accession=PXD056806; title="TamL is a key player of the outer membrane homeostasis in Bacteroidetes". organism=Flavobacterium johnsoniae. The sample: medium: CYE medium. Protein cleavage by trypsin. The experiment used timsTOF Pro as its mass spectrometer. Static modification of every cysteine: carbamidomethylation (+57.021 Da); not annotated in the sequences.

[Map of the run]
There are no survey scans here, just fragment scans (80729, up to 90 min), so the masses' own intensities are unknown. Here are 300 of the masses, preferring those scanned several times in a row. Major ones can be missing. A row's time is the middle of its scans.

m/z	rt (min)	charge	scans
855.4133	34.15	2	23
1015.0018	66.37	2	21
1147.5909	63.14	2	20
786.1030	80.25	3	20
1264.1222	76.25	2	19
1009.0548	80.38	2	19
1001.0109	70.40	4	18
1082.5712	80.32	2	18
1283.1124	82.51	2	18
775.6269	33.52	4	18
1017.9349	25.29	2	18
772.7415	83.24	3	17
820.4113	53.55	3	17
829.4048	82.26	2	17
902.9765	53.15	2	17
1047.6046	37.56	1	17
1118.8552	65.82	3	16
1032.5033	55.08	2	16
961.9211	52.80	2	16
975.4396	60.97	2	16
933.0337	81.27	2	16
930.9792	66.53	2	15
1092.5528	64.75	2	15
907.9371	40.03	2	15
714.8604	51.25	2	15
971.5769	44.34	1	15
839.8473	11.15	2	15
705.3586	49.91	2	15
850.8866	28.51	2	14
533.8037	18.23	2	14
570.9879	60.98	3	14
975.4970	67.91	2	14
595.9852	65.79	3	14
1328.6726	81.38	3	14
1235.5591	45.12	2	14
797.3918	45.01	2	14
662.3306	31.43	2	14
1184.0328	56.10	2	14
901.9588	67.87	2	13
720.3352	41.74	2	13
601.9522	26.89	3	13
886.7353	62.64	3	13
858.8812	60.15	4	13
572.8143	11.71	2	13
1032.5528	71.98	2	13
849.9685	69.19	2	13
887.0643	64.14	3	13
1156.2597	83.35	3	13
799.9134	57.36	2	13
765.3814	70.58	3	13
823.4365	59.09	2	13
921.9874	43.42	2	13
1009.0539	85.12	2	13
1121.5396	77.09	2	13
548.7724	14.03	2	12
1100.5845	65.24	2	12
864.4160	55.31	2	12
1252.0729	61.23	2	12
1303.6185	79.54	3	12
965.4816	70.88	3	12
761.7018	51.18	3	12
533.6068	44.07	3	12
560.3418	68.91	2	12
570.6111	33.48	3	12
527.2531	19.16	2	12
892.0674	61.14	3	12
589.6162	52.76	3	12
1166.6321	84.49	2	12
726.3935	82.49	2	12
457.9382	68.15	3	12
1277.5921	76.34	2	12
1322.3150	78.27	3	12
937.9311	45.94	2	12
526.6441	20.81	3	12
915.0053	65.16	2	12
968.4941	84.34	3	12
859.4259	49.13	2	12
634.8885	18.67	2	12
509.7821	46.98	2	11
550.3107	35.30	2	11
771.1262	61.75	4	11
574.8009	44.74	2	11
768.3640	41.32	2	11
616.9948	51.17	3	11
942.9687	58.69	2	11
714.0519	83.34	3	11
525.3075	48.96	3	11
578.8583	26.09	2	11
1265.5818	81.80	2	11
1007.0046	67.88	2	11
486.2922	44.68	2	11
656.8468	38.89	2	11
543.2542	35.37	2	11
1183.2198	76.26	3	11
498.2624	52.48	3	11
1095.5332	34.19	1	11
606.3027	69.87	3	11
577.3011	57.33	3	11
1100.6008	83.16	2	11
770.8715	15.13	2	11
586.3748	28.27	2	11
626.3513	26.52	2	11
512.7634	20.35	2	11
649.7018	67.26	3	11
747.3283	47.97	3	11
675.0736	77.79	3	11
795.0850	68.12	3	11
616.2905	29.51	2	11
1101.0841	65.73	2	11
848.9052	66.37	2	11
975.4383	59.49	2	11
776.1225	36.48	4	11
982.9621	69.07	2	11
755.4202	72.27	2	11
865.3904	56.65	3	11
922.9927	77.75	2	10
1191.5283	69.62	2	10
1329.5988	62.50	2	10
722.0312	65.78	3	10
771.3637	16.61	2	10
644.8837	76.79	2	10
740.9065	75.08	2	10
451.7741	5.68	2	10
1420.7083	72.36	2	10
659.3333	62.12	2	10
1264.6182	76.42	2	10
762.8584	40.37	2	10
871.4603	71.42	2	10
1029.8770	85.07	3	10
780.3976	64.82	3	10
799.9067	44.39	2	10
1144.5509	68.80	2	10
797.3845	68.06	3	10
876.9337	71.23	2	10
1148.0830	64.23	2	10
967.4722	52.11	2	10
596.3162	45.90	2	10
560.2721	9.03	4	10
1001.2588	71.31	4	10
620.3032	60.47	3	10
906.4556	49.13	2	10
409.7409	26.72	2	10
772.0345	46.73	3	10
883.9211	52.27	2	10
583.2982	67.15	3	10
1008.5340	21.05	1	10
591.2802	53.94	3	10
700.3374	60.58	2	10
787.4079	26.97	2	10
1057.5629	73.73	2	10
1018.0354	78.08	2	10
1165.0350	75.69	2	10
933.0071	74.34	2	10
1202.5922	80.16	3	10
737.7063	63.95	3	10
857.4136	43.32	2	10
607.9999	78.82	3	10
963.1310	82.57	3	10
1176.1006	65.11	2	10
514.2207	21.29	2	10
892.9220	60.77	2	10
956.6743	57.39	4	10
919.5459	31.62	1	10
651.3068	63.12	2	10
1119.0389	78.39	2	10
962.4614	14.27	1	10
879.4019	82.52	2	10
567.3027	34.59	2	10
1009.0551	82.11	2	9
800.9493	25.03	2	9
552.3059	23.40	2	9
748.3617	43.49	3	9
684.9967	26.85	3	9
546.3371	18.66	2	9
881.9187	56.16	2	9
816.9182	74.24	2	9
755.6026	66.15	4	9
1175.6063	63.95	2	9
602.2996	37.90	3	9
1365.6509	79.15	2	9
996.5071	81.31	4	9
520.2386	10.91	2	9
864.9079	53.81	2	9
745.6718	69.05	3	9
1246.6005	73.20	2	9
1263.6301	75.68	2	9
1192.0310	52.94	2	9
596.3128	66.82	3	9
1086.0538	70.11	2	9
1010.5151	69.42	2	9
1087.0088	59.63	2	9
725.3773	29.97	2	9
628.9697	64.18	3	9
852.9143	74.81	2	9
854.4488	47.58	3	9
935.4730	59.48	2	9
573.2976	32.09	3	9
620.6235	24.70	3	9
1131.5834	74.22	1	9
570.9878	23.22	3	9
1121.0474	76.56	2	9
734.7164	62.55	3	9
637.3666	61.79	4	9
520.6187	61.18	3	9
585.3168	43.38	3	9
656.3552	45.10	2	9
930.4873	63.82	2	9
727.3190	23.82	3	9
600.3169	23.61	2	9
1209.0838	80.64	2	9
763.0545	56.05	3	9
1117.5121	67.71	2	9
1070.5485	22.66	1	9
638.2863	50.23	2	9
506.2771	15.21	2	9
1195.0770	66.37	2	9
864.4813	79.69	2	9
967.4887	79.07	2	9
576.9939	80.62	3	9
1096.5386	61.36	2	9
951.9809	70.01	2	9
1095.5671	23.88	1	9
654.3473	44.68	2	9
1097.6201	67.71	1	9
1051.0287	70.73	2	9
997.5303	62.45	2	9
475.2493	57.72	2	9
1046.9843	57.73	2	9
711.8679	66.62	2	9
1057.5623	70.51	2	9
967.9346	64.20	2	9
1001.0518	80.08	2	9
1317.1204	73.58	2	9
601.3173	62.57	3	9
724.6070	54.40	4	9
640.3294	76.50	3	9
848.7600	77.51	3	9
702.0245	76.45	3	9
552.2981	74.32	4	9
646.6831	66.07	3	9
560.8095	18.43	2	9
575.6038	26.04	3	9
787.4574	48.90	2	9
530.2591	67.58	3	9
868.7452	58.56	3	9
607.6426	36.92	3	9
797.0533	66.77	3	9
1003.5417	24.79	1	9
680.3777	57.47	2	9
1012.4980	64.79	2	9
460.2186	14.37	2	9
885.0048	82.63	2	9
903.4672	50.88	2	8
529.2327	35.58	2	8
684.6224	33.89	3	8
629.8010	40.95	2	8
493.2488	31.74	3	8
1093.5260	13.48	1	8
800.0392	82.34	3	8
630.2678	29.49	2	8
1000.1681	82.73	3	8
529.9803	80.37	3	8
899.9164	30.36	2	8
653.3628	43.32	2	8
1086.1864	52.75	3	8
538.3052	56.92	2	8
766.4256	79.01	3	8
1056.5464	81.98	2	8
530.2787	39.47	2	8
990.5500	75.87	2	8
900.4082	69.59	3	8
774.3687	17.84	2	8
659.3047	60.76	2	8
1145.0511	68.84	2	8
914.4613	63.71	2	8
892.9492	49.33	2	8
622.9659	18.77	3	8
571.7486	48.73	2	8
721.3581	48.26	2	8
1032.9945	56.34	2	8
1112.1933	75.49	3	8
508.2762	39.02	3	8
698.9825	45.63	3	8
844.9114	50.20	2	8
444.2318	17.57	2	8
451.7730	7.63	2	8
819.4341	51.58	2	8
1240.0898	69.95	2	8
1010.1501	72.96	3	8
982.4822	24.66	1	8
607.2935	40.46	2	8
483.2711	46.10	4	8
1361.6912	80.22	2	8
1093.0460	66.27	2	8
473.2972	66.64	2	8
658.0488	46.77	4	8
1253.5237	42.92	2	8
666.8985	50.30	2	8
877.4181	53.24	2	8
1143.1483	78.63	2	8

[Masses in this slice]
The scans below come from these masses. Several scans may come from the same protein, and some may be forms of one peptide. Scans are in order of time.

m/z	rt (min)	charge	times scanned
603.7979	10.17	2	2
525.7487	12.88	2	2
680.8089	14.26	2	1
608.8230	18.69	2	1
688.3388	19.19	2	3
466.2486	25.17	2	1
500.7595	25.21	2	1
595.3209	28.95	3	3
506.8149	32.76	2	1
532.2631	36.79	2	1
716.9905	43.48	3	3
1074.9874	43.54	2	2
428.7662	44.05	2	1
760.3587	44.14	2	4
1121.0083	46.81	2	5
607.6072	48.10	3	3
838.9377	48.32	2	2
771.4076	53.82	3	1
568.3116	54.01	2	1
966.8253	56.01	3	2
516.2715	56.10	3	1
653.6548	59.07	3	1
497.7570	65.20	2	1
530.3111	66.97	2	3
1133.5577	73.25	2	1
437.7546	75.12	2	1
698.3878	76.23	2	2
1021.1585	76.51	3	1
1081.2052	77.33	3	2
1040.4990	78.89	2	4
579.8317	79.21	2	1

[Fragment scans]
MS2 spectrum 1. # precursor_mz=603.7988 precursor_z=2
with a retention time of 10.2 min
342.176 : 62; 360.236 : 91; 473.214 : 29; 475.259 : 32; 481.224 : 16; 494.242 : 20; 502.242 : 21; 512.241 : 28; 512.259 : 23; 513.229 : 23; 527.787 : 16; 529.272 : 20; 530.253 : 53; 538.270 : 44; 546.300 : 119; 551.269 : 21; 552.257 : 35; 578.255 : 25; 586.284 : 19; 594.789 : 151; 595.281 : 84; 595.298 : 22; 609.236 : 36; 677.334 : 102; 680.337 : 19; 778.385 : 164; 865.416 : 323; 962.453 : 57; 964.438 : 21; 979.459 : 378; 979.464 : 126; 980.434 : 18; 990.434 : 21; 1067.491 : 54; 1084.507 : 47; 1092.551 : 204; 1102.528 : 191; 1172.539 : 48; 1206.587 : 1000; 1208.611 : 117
Assignments:
| m/z | ion |
|---|---|
| 360.24 | y3 +GKR |
| 475.26 | y4 +D |
| 546.30 | y5 +A |
| 677.33 | y6 +M |
| 778.39 | y7 +T |
| 865.42 | y8 +S |
| 979.46 | y9 +N |
| 1092.55 | y10 +L |
| 342.18 | b3 +NLN |
| 530.25 | b5 +ST |
| 529.27 | y5-NH3 |
| 962.45 | y9-NH3 |
| 481.22 | y9-H2O 2+ |
| 538.27 | y10-NH3 2+ |
| 512.24 | b5-H2O |
| 513.23 | b5-NH3 |
| 594.79 | prec-H2O 2+ |
| 595.28 | prec-NH3 2+ |
| 1206.59 | prec |
Proposed peptide: NLNSTMADGKR
How sure: 0.99

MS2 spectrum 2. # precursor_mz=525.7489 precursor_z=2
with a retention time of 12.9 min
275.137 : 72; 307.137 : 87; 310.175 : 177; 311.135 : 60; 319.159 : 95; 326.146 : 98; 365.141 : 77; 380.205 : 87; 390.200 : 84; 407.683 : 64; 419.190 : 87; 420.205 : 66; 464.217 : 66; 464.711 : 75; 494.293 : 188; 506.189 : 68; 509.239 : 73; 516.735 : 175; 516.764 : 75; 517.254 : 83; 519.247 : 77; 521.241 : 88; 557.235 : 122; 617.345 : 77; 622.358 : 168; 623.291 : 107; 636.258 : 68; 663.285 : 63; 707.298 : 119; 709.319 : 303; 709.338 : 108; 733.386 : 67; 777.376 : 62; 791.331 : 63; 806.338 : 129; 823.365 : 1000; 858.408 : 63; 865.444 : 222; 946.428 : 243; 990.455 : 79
Relative to scan 1, this peptide measures about 156.10 Da lighter. Moved by the same mass: scan 1's y4 to 319.16 (y3 here), y5 to 390.20 (y4 here), y6 to 521.24 (y5 here), y8 to 709.32 (y7 here), y9 to 823.37 (y8 here).
Assignments:
| m/z | ion |
|---|---|
| 319.16 | y3 +DGK |
| 390.20 | y4 +A |
| 521.24 | y5 +M |
| 709.32 | y7 +ST |
| 823.37 | y8 +N |
| 806.34 | y8-NH3 |
Proposed peptide: NLNSTMADGK
How sure: 0.99

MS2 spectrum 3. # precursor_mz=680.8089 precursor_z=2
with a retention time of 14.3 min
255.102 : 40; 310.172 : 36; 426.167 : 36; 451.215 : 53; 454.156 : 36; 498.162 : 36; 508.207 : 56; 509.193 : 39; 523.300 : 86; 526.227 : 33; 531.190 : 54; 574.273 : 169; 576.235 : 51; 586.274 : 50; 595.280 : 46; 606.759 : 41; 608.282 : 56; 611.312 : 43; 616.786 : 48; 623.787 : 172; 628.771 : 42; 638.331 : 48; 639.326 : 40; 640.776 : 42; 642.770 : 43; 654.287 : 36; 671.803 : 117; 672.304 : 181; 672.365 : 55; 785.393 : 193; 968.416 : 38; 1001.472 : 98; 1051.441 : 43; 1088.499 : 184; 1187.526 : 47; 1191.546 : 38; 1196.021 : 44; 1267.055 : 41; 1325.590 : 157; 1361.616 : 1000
Assignments:
| m/z | ion |
|---|---|
| 310.17 | y2 +YK |
| 523.30 | y4 +GR |
| 638.33 | y5 +D |
| 785.39 | y6 +F |
| 1001.47 | y8 +TD |
| 1088.50 | y9 +S |
| 595.28 | y10 2+ +T |
| 623.79 | y11 2+ +G |
| 576.24 | b6 |
| 1051.44 | b10 |
| 526.23 | b10 2+ |
| 586.27 | y10-H2O 2+ |
| 671.80 | prec-H2O 2+ |
| 672.30 | prec-NH3 2+ |
Proposed peptide: NGTSTDFDGRYK
How sure: 0.99

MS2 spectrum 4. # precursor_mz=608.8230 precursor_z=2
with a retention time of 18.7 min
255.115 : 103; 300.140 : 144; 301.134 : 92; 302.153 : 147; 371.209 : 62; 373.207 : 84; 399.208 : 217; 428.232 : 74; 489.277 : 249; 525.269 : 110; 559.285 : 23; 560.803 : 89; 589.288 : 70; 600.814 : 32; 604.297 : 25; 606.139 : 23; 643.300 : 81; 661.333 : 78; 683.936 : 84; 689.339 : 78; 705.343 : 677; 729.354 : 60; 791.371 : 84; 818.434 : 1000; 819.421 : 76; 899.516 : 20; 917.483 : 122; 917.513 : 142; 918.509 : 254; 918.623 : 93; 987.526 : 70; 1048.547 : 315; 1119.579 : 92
Assignments:
| m/z | ion |
|---|---|
| 489.28 | y4 |
| 604.30 | y5 +D |
| 705.34 | y6 +T |
| 818.43 | y7 +I |
| 917.51 | y8 +V |
| 1048.55 | y9 +M |
| 1119.58 | y10 +A |
| 300.14 | b3 +PAM |
| 399.21 | b4 +V |
| 371.21 | a4 |
| 302.15 | int(AMV) |
Proposed peptide: PAMVITDGKER
How sure: 0.99

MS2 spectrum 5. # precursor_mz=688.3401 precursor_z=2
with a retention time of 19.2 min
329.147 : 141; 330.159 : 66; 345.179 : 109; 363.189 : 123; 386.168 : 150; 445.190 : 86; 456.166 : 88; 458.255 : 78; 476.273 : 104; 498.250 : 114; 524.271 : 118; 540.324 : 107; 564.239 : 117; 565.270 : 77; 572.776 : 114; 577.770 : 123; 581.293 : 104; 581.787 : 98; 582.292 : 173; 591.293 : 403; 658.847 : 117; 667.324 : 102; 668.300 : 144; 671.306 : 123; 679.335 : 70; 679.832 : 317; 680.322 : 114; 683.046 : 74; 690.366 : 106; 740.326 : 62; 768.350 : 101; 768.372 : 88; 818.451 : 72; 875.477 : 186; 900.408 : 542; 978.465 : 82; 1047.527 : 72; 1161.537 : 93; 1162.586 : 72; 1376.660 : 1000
Assignments:
| m/z | ion |
|---|---|
| 363.19 | y3 +TDK |
| 476.27 | y4 +L |
| 591.29 | y5 +D |
| 690.37 | y6 +V |
| 818.45 | y7 +K |
| 875.48 | y8 +G |
| 1047.53 | y10 +GD |
| 524.27 | y10 2+ |
| 581.29 | y11 2+ +N |
| 329.15 | b3 +DVN |
| 386.17 | b4 +G |
| 900.41 | b9 |
| 345.18 | y3-H2O |
| 458.26 | y4-H2O |
| 572.78 | y11-NH3 2+ |
| 668.30 | b7-H2O |
| 768.35 | b8-NH3 |
| 498.25 | b10-H2O 2+ |
| 679.34 | prec-H2O 2+ |
| 679.83 | prec-NH3 2+ |
| 445.19 | int(DLTD) |
Proposed peptide: DVNGDGKVDLTDK
How sure: 0.99

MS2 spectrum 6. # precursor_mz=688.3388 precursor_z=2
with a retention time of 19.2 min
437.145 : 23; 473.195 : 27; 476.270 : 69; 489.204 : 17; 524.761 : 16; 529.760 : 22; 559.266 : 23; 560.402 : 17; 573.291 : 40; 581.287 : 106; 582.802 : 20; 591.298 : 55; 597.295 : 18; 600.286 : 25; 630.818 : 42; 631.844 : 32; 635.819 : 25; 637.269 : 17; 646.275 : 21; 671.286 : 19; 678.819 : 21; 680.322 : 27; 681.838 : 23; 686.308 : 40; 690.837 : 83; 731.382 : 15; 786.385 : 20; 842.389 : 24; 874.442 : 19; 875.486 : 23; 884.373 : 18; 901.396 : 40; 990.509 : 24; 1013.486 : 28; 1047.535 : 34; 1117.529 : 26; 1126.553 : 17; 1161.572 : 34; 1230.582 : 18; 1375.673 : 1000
The same precursor as scan 5 and at about the same time. The peaks in common include scan 5's y4, y5, y8, y10 and y11 2+.
Assignments:
| m/z | ion |
|---|---|
| 476.27 | y4 |
| 591.30 | y5 +D |
| 875.49 | y8 +GKV |
| 990.51 | y9 +D |
| 1047.54 | y10 +G |
| 1161.57 | y11 +N |
| 581.29 | y11 2+ |
| 630.82 | y12 2+ +V |
| 686.31 | b7 |
| 1013.49 | b10 +VDL |
| 573.29 | y5-H2O |
| 1375.67 | prec |
Proposed peptide: DVNGDGKVDLTDK
How sure: 0.99

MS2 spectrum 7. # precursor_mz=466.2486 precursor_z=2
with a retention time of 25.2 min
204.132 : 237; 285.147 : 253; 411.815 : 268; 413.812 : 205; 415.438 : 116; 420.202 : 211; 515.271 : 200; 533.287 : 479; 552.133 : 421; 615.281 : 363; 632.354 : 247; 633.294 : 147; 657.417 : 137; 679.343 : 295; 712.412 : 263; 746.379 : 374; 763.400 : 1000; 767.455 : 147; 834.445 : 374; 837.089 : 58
Against scan 4, the neutral mass is about 285.15 Da lighter. Moved by the same mass: scan 4's y4 to 204.13 (y2 here), y6 to 420.20 (y4 here), y7 to 533.29 (y5 here), y8 to 632.35 (y6 here), y9 to 763.40 (y7 here).
Assignments:
| m/z | ion |
|---|---|
| 204.13 | y2 +GK |
| 420.20 | y4 +TD |
| 533.29 | y5 +I |
| 632.35 | y6 +V |
| 763.40 | y7 +M |
| 834.45 | y8 +A |
| 515.27 | y5-H2O |
| 746.38 | y7-NH3 |
Proposed peptide: PAMVITDGK
How sure: 0.99

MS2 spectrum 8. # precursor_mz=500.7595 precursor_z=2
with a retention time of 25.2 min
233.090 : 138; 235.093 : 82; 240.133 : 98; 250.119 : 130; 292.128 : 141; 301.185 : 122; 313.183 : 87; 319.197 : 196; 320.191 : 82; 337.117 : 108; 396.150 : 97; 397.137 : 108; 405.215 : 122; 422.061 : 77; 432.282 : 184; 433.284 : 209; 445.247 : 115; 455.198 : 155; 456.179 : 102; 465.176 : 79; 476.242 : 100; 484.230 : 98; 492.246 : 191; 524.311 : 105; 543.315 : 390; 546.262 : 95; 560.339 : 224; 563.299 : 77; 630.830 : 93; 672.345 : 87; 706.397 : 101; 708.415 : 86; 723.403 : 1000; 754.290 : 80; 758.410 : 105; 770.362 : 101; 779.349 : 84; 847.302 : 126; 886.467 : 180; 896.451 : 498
Assignments:
| m/z | ion |
|---|---|
| 319.20 | y3 +ATK |
| 432.28 | y4 +I |
| 560.34 | y5 +Q |
| 723.40 | y6 +Y |
| 886.47 | y7 +Y |
| 301.19 | y3-H2O |
| 543.32 | y5-NH3 |
| 250.12 | a2 |
| 492.25 | prec-NH3 2+ |
| 292.13 | int(YQ) |
| 405.22 | int(YQI) |
Proposed peptide: NYYQIATK
How sure: 0.99

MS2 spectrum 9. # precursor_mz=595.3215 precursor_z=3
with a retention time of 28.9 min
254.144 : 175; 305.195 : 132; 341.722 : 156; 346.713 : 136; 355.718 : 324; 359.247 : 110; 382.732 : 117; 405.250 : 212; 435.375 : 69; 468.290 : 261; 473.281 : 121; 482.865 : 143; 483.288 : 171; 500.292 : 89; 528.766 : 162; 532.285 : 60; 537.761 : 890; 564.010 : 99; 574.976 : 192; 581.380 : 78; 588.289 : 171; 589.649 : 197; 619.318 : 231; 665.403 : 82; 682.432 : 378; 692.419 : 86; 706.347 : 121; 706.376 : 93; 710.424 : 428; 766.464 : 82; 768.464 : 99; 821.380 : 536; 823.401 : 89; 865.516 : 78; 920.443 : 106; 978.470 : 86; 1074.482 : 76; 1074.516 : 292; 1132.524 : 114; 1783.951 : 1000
Assignments:
| m/z | ion |
|---|---|
| 532.29 | y4 |
| 619.32 | y5 +S |
| 706.35 | y6 +S |
| 821.38 | y7 +D |
| 920.44 | y8 +V |
| 1074.52 | y10 +PG |
| 537.76 | y10 2+ |
| 588.29 | y11 2+ +T |
| 305.20 | b5 2+ |
| 710.42 | b6 +T |
| 355.72 | b6 2+ |
| 528.77 | y10-H2O 2+ |
| 692.42 | b6-H2O |
| 346.71 | b6-H2O 2+ |
| 473.28 | b9-H2O 2+ |
| 682.43 | a6 |
| 589.65 | prec-NH3 3+ |
Proposed peptide: RKNPLTPGVDSSPYPR
How sure: 0.90

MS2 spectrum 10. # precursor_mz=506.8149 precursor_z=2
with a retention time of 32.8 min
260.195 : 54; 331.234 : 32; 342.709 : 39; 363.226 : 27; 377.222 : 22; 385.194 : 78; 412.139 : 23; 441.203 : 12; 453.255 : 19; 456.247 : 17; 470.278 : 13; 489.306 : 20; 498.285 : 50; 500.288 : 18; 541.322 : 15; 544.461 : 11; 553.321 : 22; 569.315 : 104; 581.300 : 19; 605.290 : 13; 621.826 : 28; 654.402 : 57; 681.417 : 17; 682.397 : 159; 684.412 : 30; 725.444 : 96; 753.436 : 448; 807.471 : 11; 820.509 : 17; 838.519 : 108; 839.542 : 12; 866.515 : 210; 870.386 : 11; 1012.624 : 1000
Assignments:
| m/z | ion |
|---|---|
| 260.20 | y2 +LK |
| 331.23 | y3 +A |
| 385.19 | b3 +RNN |
| 569.32 | b5 +LA |
| 682.40 | b6 +L |
| 753.44 | b7 +A |
| 377.22 | b7 2+ |
| 866.52 | b8 +L |
| 541.32 | a5 |
| 654.40 | a6 |
| 725.44 | a7 |
| 838.52 | a8 |
| 1012.62 | prec |
Proposed peptide: RNNLALALK
How sure: 0.99

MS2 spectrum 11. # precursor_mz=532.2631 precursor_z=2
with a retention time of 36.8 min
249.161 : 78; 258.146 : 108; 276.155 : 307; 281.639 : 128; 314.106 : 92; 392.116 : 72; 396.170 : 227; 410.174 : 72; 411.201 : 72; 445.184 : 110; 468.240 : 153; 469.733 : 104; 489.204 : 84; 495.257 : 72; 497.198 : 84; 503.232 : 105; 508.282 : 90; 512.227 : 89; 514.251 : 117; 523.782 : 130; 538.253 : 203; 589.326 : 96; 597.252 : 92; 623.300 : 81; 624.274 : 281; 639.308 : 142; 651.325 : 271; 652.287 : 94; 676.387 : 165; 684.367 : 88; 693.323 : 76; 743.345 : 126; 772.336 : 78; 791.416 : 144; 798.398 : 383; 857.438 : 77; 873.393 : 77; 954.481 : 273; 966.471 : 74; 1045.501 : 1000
Assignments:
| m/z | ion |
|---|---|
| 276.16 | y2 +EK |
| 538.25 | y4 +DF |
| 651.33 | y5 +I |
| 798.40 | y6 +F |
| 468.24 | y7 2+ +H |
| 258.15 | y2-H2O |
| 396.17 | b3-NH3 |
| 623.30 | b5-H2O |
| 624.27 | b5-NH3 |
Proposed peptide: QHFIDFEK
How sure: 0.99

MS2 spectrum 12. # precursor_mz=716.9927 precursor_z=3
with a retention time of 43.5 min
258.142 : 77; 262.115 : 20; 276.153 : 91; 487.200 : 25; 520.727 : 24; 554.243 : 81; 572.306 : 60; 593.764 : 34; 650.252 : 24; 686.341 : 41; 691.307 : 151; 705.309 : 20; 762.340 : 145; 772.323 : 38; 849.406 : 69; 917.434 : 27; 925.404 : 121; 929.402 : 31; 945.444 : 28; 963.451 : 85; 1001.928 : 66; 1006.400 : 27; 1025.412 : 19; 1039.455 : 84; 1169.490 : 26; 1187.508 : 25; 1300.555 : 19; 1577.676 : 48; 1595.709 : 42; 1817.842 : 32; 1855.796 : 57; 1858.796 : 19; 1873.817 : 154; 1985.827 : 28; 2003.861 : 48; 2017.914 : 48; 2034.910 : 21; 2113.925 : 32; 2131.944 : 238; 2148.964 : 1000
Assignments:
| m/z | ion |
|---|---|
| 276.15 | y2 +EK |
| 554.24 | y4 +YD |
| 691.31 | y5 +H |
| 762.34 | y6 +A |
| 925.40 | y7 +Y |
| 1039.46 | y8 +N |
| 593.76 | y9 2+ +F |
| 1300.56 | y10 +N |
| 1577.68 | y12 +NY |
| 2034.91 | y16 |
| 572.31 | b6 |
| 686.34 | b7 +N |
| 849.41 | b8 +Y |
| 963.45 | b9 +N |
| 1595.71 | b14 |
| 1873.82 | b16 +YD |
| 1001.93 | b17 2+ +E |
| 258.14 | y2-H2O |
| 1169.49 | y9-NH3 |
| 2017.91 | y16-NH3 |
| 945.44 | b9-H2O |
| 1855.80 | b16-H2O |
| 1985.83 | b17-NH3 |
| 2148.96 | prec |
Proposed peptide: GGTDKLNYNFNYAHYDEK
How sure: 0.99

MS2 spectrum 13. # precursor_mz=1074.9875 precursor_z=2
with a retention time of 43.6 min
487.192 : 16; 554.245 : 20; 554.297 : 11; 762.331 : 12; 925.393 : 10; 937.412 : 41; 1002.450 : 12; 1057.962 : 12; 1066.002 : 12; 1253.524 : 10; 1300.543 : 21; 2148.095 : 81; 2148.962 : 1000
Same neutral mass as scan 12, in a different charge state and at about the same time. The peaks in common include scan 12's y4, y6, y7 and y10.
Assignments:
| m/z | ion |
|---|---|
| 554.25 | y4 |
| 762.33 | y6 +AH |
| 925.39 | y7 +Y |
| 1300.54 | y10 +NFN |
Proposed peptide: GGTDKLNYNFNYAHYDEK
How sure: 0.90

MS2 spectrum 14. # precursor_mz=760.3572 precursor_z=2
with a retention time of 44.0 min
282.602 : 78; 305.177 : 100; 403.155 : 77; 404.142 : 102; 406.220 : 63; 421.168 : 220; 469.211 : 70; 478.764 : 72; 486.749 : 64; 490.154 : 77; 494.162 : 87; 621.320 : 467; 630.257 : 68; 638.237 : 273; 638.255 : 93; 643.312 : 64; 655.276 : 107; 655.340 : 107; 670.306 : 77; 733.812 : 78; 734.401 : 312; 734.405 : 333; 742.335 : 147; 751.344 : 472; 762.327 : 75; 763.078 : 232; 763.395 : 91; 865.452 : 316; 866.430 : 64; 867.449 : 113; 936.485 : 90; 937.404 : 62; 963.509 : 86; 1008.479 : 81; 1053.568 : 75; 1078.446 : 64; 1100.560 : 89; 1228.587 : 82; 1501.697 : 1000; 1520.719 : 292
Assignments:
| m/z | ion |
|---|---|
| 305.18 | y3 +GTK |
| 621.32 | y6 +SQT |
| 734.41 | y7 +L |
| 865.45 | y8 +M |
| 936.49 | y9 +A |
| 1228.59 | y11 +EY |
| 421.17 | b3 +QYE |
| 655.28 | b5 +YA |
| 403.16 | b3-H2O |
| 404.14 | b3-NH3 |
| 638.24 | b5-NH3 |
| 751.34 | prec-H2O 2+ |
Proposed peptide: QYEYAMLSQTGTK
How sure: 0.99

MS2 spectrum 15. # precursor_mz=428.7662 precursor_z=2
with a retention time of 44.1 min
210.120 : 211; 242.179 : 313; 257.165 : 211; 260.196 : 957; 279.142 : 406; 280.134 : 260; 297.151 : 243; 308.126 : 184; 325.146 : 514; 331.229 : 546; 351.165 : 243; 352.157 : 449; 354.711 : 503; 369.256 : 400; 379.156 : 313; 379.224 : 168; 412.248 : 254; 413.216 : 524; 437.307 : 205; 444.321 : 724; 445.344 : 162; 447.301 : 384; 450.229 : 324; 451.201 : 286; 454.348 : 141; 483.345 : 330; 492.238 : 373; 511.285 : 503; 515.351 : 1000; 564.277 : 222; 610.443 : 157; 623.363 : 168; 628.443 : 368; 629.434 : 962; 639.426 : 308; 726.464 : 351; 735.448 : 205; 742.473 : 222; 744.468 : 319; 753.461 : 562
Against scan 10, this peptide measures about 156.10 Da lighter. The peaks in common include scan 10's y2 and y3. Moved by the same mass: that scan's b5 to 413.22 (b4 here).
Assignments:
| m/z | ion |
|---|---|
| 260.20 | y2 +LK |
| 331.23 | y3 +A |
| 444.32 | y4 +L |
| 515.35 | y5 +A |
| 628.44 | y6 +L |
| 742.47 | y7 +N |
| 413.22 | b4 |
| 325.15 | b3-NH3 |
Proposed peptide: NNLALALK
How sure: 0.99

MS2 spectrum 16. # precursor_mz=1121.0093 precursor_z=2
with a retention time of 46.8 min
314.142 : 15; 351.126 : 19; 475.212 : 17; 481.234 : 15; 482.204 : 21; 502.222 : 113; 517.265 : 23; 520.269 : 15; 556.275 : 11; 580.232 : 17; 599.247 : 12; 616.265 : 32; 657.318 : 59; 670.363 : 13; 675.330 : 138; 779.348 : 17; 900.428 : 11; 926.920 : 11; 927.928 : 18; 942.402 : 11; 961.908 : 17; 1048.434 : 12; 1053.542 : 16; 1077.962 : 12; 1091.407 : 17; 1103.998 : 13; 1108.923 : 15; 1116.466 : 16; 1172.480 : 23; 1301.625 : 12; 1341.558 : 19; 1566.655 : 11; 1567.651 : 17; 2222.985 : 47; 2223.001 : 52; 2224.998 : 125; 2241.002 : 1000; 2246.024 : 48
Assignments:
| m/z | ion |
|---|---|
| 502.22 | y4 |
| 616.27 | y5 +N |
| 942.40 | y7 +YY |
| 1341.56 | y11 |
| 1566.66 | y13 +PQ |
| 926.92 | y16 2+ +QGT |
| 517.27 | b5 |
| 675.33 | b7 +GT |
| 900.43 | b9 +PQ |
| 599.25 | y5-NH3 |
| 961.91 | y17-NH3 2+ |
| 556.28 | b6-H2O |
| 657.32 | b7-H2O |
| 2241.00 | prec |
| 1567.65 | y13 M+1 |
Proposed peptide: SLTSQGTPQAVDNYYNPDDR
How sure: 0.90

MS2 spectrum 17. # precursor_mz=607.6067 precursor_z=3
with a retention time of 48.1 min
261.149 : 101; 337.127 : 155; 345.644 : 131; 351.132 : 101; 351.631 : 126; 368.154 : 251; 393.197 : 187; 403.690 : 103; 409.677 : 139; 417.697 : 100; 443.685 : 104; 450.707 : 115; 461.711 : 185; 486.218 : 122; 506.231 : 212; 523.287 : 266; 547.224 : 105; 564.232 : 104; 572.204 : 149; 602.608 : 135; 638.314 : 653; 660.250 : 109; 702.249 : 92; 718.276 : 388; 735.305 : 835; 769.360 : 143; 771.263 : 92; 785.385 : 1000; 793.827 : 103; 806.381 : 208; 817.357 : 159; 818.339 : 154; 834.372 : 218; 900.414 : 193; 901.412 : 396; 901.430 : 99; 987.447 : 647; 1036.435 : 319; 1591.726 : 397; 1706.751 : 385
Assignments:
| m/z | ion |
|---|---|
| 523.29 | y5 |
| 638.31 | y6 +D |
| 785.39 | y7 +F |
| 393.20 | y7 2+ |
| 900.41 | y8 +D |
| 450.71 | y8 2+ |
| 987.45 | y9 +S |
| 1591.73 | y14 |
| 1706.75 | y15 +D |
| 735.31 | b6 |
| 368.15 | b6 2+ |
| 834.37 | b7 +V |
| 417.70 | b7 2+ |
| 1036.44 | b9 +SD |
| 718.28 | b6-NH3 |
| 817.36 | b7-NH3 |
| 806.38 | a7 |
Proposed peptide: NDGRYEVSDFDYVGGK
How sure: 0.99

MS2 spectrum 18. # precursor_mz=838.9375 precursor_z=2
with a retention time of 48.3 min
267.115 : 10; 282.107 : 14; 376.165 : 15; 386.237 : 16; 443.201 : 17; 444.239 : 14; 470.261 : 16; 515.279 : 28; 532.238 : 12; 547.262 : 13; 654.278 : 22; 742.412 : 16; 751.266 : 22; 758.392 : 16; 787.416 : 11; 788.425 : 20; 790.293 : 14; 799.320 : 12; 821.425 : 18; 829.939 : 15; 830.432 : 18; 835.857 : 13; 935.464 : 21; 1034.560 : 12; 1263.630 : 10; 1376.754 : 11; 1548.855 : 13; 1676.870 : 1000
Assignments:
| m/z | ion |
|---|---|
| 547.26 | y5 |
| 935.46 | y9 |
| 1263.63 | y13 |
| 1376.75 | y14 +L |
| 515.28 | b5 |
| 742.41 | b8 +GAV |
| 829.94 | prec-H2O 2+ |
| 830.43 | prec-NH3 2+ |
| 1676.87 | prec |
Proposed peptide: KGDLTGAVSTISGN(deam)DLK
How sure: 0.45

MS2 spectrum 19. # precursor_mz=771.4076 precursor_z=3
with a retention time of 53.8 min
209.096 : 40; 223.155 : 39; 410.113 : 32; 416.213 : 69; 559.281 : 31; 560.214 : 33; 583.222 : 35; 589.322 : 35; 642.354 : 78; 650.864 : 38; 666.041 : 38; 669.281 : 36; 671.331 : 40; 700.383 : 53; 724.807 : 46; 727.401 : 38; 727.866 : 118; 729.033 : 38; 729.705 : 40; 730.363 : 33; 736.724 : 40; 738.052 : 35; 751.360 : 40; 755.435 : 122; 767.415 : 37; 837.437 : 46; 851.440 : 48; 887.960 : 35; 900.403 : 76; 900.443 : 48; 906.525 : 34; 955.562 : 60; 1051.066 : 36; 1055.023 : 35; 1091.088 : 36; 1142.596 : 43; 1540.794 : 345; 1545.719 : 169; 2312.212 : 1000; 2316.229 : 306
Assignments:
| m/z | ion |
|---|---|
| 642.35 | y6 |
| 755.44 | y7 +I |
| 955.56 | y9 +TV |
| 906.53 | y17 2+ |
| 900.40 | b9 |
| 669.28 | b7-NH3 |
| 2312.21 | prec |
Proposed peptide: DVNGDGKVDLTDKTVIGNINPK
How sure: 0.60

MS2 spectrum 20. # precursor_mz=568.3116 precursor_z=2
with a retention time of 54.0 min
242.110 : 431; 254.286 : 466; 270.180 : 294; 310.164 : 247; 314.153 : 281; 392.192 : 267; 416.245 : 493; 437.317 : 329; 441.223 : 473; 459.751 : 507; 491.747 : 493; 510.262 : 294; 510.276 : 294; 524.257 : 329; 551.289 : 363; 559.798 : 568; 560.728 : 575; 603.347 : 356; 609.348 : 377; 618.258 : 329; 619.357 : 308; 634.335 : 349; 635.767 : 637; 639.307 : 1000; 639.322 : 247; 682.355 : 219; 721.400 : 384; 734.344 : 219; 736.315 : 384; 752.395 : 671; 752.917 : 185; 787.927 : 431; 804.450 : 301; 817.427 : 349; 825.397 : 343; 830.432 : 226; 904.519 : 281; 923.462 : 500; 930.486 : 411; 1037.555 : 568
Assignments:
| m/z | ion |
|---|---|
| 510.26 | y4 |
| 639.31 | y5 +E |
| 752.40 | y6 +L |
| 923.46 | y8 +GN |
| 270.18 | b3 +VLG |
| 392.19 | y3-NH3 |
| 559.80 | prec-NH3 2+ |
Proposed peptide: VLGNLETSFR
How sure: 0.99

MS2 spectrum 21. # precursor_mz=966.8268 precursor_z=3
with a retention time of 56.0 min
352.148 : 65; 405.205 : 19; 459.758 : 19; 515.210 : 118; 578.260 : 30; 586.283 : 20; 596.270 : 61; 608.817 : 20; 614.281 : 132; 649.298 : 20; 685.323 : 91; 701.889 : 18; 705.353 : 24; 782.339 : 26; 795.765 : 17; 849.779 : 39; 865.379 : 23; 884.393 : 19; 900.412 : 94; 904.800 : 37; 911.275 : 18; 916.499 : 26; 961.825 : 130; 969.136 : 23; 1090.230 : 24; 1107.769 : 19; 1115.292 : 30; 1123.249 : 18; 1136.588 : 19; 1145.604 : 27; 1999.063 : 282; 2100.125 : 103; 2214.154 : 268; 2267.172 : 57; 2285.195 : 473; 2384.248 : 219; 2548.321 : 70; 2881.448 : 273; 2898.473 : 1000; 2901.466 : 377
Assignments:
| m/z | ion |
|---|---|
| 705.35 | y6 |
| 608.82 | y11 2+ |
| 1999.06 | y19 |
| 2100.13 | y20 +T |
| 2214.15 | y21 +N |
| 2285.20 | y22 +A |
| 2384.25 | y23 +V |
| 849.78 | y24 3+ +Y |
| 352.15 | b3 +STY |
| 515.21 | b4 +Y |
| 614.28 | b5 +V |
| 685.32 | b6 +A |
| 900.41 | b8 +NT |
| 586.28 | y5-H2O |
| 2267.17 | y22-H2O |
| 596.27 | b5-H2O |
| 782.34 | b7-NH3 |
| 2898.47 | prec |
Proposed peptide: STYYVANTPASTLQGKPAMVITDGKER
How sure: 0.90

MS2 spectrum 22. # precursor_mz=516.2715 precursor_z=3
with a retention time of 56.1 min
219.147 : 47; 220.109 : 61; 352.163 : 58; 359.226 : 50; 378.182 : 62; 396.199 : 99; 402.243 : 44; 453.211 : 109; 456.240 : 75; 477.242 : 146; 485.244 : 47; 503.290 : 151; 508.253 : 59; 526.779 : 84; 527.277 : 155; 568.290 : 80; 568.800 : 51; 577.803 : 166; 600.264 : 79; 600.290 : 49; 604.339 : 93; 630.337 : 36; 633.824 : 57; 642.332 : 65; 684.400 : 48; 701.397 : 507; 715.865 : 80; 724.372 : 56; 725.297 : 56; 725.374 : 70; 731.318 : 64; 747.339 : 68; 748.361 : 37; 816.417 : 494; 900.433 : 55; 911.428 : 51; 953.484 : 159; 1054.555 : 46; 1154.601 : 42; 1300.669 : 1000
Assignments:
| m/z | ion |
|---|---|
| 402.24 | y3 +LNR |
| 503.29 | y4 +T |
| 604.34 | y5 +T |
| 701.40 | y6 +P |
| 816.42 | y7 +D |
| 953.48 | y8 +H |
| 477.24 | y8 2+ |
| 526.78 | y9 2+ +V |
| 1300.67 | y11 +FT |
| 724.37 | y12 2+ +F |
| 568.29 | y10-H2O 2+ |
| 568.80 | y10-NH3 2+ |
| 642.33 | y11-NH3 2+ |
| 715.87 | y12-NH3 2+ |
| 219.15 | a2 |
| 352.16 | int(VHD) |
| 453.21 | int(TVHD) |
Proposed peptide: VFFTVHDPTTLNR
How sure: 0.99

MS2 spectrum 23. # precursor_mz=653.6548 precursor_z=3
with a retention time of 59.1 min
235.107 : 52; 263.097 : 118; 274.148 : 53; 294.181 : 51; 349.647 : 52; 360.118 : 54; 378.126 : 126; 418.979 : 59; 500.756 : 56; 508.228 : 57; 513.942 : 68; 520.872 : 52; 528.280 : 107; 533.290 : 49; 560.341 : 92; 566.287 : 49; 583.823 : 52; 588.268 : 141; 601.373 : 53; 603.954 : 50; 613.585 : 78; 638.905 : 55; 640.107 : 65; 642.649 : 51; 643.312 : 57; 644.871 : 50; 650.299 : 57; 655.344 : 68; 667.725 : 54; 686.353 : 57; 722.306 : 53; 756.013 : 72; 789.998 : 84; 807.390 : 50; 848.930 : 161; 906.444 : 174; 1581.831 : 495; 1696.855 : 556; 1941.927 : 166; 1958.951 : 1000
Assignments:
| m/z | ion |
|---|---|
| 560.34 | y5 |
| 500.76 | y8 2+ +NYY |
| 686.35 | y11 2+ +NEK |
| 1581.83 | y13 +PL |
| 1696.86 | y14 +D |
| 848.93 | y14 2+ |
| 566.29 | y14 3+ |
| 906.44 | y15 2+ +D |
| 378.13 | b3 +FDD |
| 588.27 | b5 +PL |
| 360.12 | b3-H2O |
| 235.11 | a2 |
| 1958.95 | prec |
Proposed peptide: FDDPLNEKNYYQIATK
How sure: 0.90

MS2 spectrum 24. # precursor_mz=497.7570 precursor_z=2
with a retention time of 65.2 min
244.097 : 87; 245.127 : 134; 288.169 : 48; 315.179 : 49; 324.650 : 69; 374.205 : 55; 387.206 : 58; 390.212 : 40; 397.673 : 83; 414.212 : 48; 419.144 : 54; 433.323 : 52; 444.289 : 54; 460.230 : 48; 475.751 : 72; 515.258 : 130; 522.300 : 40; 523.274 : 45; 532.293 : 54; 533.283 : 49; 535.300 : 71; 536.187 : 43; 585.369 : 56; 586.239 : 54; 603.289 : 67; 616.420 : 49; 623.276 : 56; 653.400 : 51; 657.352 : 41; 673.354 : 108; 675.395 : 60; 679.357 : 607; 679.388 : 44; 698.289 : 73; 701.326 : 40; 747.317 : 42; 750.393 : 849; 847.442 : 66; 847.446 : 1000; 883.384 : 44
Assignments:
| m/z | ion |
|---|---|
| 390.21 | y3 +GWK |
| 532.29 | y5 +AA |
| 679.36 | y6 +F |
| 750.39 | y7 +A |
| 847.45 | y8 +P |
| 245.13 | b2 +FP |
| 515.26 | y5-NH3 |
| 288.17 | a3 |
| 387.21 | int(PAFA) |
Proposed peptide: FPAFAAGWK
How sure: 0.90

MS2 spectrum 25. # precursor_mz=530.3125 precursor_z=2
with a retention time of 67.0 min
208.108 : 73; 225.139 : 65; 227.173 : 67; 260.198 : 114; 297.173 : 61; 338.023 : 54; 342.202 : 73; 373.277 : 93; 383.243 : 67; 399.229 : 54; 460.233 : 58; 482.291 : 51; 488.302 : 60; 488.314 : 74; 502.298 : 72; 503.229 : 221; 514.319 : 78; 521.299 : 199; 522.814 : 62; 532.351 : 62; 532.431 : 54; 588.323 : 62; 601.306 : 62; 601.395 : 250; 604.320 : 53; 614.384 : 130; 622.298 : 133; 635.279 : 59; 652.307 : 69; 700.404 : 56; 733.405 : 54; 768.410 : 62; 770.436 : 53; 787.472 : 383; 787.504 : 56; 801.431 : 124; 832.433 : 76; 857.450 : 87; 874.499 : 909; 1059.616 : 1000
Assignments:
| m/z | ion |
|---|---|
| 260.20 | y2 +LK |
| 373.28 | y3 +L |
| 488.30 | y4 +D |
| 601.40 | y5 +I |
| 787.47 | y6 +W |
| 874.50 | y7 +S |
| 770.44 | y6-NH3 |
| 521.30 | prec-H2O 2+ |
| 1059.62 | prec |
| 342.20 | int(IDL) |
Proposed peptide: GKSWIDLLK
How sure: 0.99

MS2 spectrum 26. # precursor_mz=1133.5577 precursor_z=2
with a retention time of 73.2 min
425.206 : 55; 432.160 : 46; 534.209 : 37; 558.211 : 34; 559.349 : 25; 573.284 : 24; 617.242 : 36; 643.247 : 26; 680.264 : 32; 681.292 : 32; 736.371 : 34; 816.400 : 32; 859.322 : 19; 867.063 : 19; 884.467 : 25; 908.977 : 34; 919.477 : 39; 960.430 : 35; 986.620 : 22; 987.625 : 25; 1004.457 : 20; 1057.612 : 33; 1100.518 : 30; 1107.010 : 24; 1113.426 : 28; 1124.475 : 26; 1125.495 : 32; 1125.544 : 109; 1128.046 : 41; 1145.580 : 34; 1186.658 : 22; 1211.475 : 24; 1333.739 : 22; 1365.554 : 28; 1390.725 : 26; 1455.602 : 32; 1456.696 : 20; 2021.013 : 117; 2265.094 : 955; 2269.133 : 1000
Assignments:
| m/z | ion |
|---|---|
| 559.35 | y5 |
| 1057.61 | y10 |
| 1186.66 | y11 +E |
| 1333.74 | y12 +F |
| 2021.01 | y19 |
| 432.16 | b4 |
| 908.98 | y17-H2O 2+ |
| 643.25 | b6-H2O |
| 859.32 | b8-NH3 |
Proposed peptide: NMGETQNTGFEATLNVVAIEK
How sure: 0.90

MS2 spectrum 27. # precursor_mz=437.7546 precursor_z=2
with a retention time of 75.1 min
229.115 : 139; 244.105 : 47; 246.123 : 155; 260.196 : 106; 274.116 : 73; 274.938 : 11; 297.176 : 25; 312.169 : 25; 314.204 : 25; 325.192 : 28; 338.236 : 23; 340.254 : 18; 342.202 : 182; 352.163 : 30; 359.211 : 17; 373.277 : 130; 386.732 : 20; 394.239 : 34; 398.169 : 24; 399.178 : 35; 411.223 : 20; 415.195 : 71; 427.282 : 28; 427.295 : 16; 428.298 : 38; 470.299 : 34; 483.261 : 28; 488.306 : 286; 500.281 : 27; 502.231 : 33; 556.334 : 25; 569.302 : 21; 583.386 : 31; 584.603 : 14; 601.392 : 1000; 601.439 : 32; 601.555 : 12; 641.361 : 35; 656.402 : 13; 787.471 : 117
Relative to scan 25, this peptide measures about 185.12 Da lighter. The peaks in common include that scan's y2, y3, y4, y5 and y6.
Assignments:
| m/z | ion |
|---|---|
| 260.20 | y2 +LK |
| 373.28 | y3 +L |
| 488.31 | y4 +D |
| 601.39 | y5 +I |
| 787.47 | y6 +W |
| 394.24 | y6 2+ |
| 274.12 | b2 +SW |
| 502.23 | b4 +ID |
| 470.30 | y4-H2O |
| 583.39 | y5-H2O |
| 246.12 | a2 |
| 359.21 | a3 |
| 342.20 | int(IDL) |
| 415.20 | int(WID) |
Proposed peptide: SWIDLLK
How sure: 0.99

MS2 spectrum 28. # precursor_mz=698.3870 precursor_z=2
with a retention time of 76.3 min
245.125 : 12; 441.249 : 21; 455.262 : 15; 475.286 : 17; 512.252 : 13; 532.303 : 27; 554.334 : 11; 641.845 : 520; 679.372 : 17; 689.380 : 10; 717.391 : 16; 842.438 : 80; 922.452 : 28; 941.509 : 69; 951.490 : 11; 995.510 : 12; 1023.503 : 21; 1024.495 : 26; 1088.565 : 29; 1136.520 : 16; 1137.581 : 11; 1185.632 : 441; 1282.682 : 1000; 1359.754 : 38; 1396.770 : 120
Assignments:
| m/z | ion |
|---|---|
| 475.29 | y4 |
| 532.30 | y5 +G |
| 679.37 | y6 +F |
| 842.44 | y7 +Y |
| 941.51 | y8 +V |
| 1088.57 | y9 +F |
| 1185.63 | y10 +P |
| 1282.68 | y11 +P |
| 641.85 | y11 2+ |
| 455.26 | b4 |
| 554.33 | b5 +V |
| 717.39 | b6 +Y |
| 689.38 | prec-H2O 2+ |
| 245.13 | int(PF) |
| 441.25 | int(PPFV) |
Proposed peptide: IPPFVYFGNTLK
How sure: 0.99

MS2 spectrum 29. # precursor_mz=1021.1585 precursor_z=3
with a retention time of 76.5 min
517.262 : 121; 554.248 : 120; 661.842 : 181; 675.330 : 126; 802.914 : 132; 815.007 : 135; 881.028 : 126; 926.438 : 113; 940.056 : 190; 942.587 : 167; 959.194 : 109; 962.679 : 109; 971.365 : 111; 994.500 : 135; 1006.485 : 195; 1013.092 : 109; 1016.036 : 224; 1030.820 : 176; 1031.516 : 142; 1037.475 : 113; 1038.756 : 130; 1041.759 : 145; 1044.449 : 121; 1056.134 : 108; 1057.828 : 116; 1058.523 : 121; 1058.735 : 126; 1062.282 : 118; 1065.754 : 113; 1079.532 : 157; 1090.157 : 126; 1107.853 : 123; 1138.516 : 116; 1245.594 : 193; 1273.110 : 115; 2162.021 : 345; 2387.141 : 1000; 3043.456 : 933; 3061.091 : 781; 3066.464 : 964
Relative to scan 16, the neutral mass is about 820.45 Da heavier. Shared peaks include that scan's b5 and b7. Shifted by that mass: scan 16's y11 to 2162.02 (y18 here), y13 to 2387.14 (y20 here).
Assignments:
| m/z | ion |
|---|---|
| 661.84 | y11 2+ |
| 2162.02 | y18 |
| 2387.14 | y20 +PQ |
| 1273.11 | y22 2+ +GT |
| 517.26 | b5 |
| 675.33 | b7 +GT |
Proposed peptide: SLTSQGTPQAVDNYYNPDDRLLSFFGR
How sure: 0.60

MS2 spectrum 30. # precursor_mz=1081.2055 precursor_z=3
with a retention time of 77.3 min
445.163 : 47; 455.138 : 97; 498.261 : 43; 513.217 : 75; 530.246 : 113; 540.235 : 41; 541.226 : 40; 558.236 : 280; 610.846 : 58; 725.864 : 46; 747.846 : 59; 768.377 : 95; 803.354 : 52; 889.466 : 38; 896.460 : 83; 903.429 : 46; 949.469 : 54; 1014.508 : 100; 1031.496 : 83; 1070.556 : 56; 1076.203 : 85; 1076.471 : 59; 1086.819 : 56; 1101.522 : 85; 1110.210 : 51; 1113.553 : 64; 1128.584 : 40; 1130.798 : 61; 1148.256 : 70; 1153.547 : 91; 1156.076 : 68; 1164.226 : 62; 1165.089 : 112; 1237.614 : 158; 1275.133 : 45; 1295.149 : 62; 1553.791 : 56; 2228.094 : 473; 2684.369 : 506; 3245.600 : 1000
Assignments:
| m/z | ion |
|---|---|
| 2228.09 | y20 |
| 1237.61 | y22 2+ +FV |
| 2684.37 | y24 +PI |
| 558.24 | b5 |
| 768.38 | b7 +PI |
| 1014.51 | b9 +FV |
| 540.24 | b5-H2O |
| 530.25 | a5 |
Proposed peptide: IEGEEPIFVPSFYGNLDDKNFESPSVALK
How sure: 0.60

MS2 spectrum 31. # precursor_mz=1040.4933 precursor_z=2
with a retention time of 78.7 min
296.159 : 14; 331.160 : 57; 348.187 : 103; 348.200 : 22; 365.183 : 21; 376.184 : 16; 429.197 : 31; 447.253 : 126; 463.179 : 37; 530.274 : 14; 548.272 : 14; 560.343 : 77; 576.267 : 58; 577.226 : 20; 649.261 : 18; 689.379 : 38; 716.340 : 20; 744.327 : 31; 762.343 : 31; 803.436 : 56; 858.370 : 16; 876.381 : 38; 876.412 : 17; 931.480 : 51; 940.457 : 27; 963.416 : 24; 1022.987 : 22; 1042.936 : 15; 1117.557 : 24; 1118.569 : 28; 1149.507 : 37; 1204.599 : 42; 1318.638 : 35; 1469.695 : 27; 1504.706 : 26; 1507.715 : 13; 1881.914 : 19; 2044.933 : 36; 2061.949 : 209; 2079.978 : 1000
Assignments:
| m/z | ion |
|---|---|
| 348.19 | y3 +NSK |
| 447.25 | y4 +V |
| 560.34 | y5 +I |
| 689.38 | y6 +E |
| 803.44 | y7 +N |
| 931.48 | y8 +Q |
| 1117.56 | y9 +W |
| 1204.60 | y10 +S |
| 1318.64 | y11 +N |
| 1504.71 | y12 +W |
| 940.46 | y15 2+ +LDF |
| 429.20 | b4 |
| 576.27 | b5 +F |
| 762.34 | b6 +W |
| 876.38 | b7 +N |
| 963.42 | b8 +S |
| 1149.51 | b9 +W |
| 331.16 | y3-NH3 |
| 296.16 | b3-H2O |
| 744.33 | b6-H2O |
| 858.37 | b7-H2O |
| 548.27 | a5 |
| 2079.98 | prec |
| 376.18 | int(LDF) |
| 1118.57 | y9 M+1 |
Proposed peptide: EALDFWNSWQNEIVNSK
How sure: 0.99

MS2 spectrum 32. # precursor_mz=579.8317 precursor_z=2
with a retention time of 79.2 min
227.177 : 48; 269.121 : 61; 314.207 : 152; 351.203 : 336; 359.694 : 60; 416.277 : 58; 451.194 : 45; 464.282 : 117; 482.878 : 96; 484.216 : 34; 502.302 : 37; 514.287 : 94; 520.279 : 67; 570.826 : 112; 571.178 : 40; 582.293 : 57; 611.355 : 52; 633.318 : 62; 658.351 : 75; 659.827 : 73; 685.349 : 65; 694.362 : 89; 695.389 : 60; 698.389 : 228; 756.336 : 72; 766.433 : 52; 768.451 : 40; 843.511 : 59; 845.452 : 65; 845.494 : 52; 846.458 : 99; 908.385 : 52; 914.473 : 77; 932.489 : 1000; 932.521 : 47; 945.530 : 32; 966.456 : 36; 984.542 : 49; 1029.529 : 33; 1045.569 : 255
Assignments:
| m/z | ion |
|---|---|
| 351.20 | y3 +GFK |
| 464.28 | y4 +I |
| 611.36 | y5 +F |
| 698.39 | y6 +S |
| 845.45 | y7 +F |
| 932.49 | y8 +S |
| 1045.57 | y9 +L |
| 227.18 | b2 +IL |
| 314.21 | b3 +S |
| 695.39 | b6 +FSF |
| 914.47 | y8-H2O |
| 514.29 | y9-H2O 2+ |
| 570.83 | prec-H2O 2+ |
Proposed peptide: ILSFSFIGFK
How sure: 0.99

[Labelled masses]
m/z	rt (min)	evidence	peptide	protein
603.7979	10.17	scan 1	NLNSTMADGKR	TonB-linked outer membrane protein, SusC/RagA family (A0A1M5KPX7)
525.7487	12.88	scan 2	NLNSTMADGK	TonB-linked outer membrane protein, SusC/RagA family (A0A1M5KPX7)
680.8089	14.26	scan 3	NGTSTDFDGRYK	TonB-linked outer membrane protein, SusC/RagA family (A0A1M5KPX7)
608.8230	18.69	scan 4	PAMVITDGKER	TonB-linked outer membrane protein, SusC/RagA family (A0A1M5KPX7)
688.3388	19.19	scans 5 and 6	DVNGDGKVDLTDK	TonB-linked outer membrane protein, SusC/RagA family (A0A1M5KPX7)
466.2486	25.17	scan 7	PAMVITDGK	TonB-linked outer membrane protein, SusC/RagA family (A0A1M5KPX7)
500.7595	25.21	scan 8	NYYQIATK	Hypothetical lipoprotein (A5FJ97)
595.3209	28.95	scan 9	RKNPLTPGVDSSPYPR	TonB-linked outer membrane protein, SusC/RagA family (A0A1M5KPX7)
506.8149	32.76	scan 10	RNNLALALK	TonB-linked outer membrane protein, SusC/RagA family (A0A1M5KPX7)
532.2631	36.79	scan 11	QHFIDFEK	Uncharacterized protein (A5FM81)
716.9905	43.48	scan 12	GGTDKLNYNFNYAHYDEK	TonB-linked outer membrane protein, SusC/RagA family (A0A1M5KPX7)
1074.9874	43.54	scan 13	GGTDKLNYNFNYAHYDEK	TonB-linked outer membrane protein, SusC/RagA family (A0A1M5KPX7)
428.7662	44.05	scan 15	NNLALALK	TonB-linked outer membrane protein, SusC/RagA family (A0A1M5KPX7)
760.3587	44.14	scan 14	QYEYAMLSQTGTK	TonB-linked outer membrane protein, SusC/RagA family (A0A1M5KPX7)
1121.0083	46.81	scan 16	SLTSQGTPQAVDNYYNPDDR	TonB-linked outer membrane protein, SusC/RagA family (A0A1M5KPX7)
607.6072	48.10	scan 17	NDGRYEVSDFDYVGGK	TonB-linked outer membrane protein, SusC/RagA family (A0A1M5KPX7)
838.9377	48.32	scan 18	KGDLTGAVSTISGN(deam)DLK (only a guess)	TonB-linked outer membrane protein, SusC/RagA family (A0A1M5KPX7), if the peptide is right
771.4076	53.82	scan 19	DVNGDGKVDLTDKTVIGNINPK (uncertain)	TonB-linked outer membrane protein, SusC/RagA family (A0A1M5KPX7), if the peptide is right
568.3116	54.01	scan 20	VLGNLETSFR	Iron complex outermembrane recepter protein (A0A1M5TU58)
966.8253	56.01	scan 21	STYYVANTPASTLQGKPAMVITDGKER	TonB-linked outer membrane protein, SusC/RagA family (A0A1M5KPX7)
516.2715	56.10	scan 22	VFFTVHDPTTLNR	msrA
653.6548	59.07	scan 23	FDDPLNEKNYYQIATK	Hypothetical lipoprotein (A5FJ97)
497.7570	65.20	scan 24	FPAFAAGWK	TonB-linked outer membrane protein, SusC/RagA family (A0A1M5KPX7)
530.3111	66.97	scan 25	GKSWIDLLK	TonB-linked outer membrane protein, SusC/RagA family (A0A1M5KPX7)
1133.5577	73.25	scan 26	NMGETQNTGFEATLNVVAIEK	TonB-linked outer membrane protein, SusC/RagA family (A0A1M5KPX7)
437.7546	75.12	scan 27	SWIDLLK	TonB-linked outer membrane protein, SusC/RagA family (A0A1M5KPX7)
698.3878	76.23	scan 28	IPPFVYFGNTLK	Hypothetical lipoprotein (A5FJ97)
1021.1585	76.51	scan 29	SLTSQGTPQAVDNYYNPDDRLLSFFGR (uncertain)	TonB-linked outer membrane protein, SusC/RagA family (A0A1M5KPX7), if the peptide is right
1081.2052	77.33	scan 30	IEGEEPIFVPSFYGNLDDKNFESPSVALK (uncertain)	Hypothetical lipoprotein (A5FJ97), if the peptide is right
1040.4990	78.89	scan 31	EALDFWNSWQNEIVNSK	Hypothetical lipoprotein (A5FJ97)
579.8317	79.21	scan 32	ILSFSFIGFK	TonB-linked outer membrane protein, SusC/RagA family (A0A1M5KPX7)

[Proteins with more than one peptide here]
- Scans 1, 2, 3, 4, 5, 6, 7, 9, 10, 12, 13, 14, 15, 16, 17, 21, 24, 25, 26, 27 and 32: 19 peptides of TonB-linked outer membrane protein, SusC/RagA family (SAMN05444388_103166, A0A1M5KPX7). These scans cover residues 60-71, 80-89, 273-285, 334-351, 361-369, 489-515, 571-590, 629-637, 646-654, 754-774, 832-847, 877-889, 945-955 and 1053-1068 of its 1080 residues. Scans 18, 19 and 29 may belong here too.
- Scans 8, 23, 28 and 31: 4 peptides of Hypothetical lipoprotein (Fjoh_1697, A5FJ97). These scans cover residues 92-103, 154-169 and 231-247 of its 284 residues. Scan 30 may belong here too.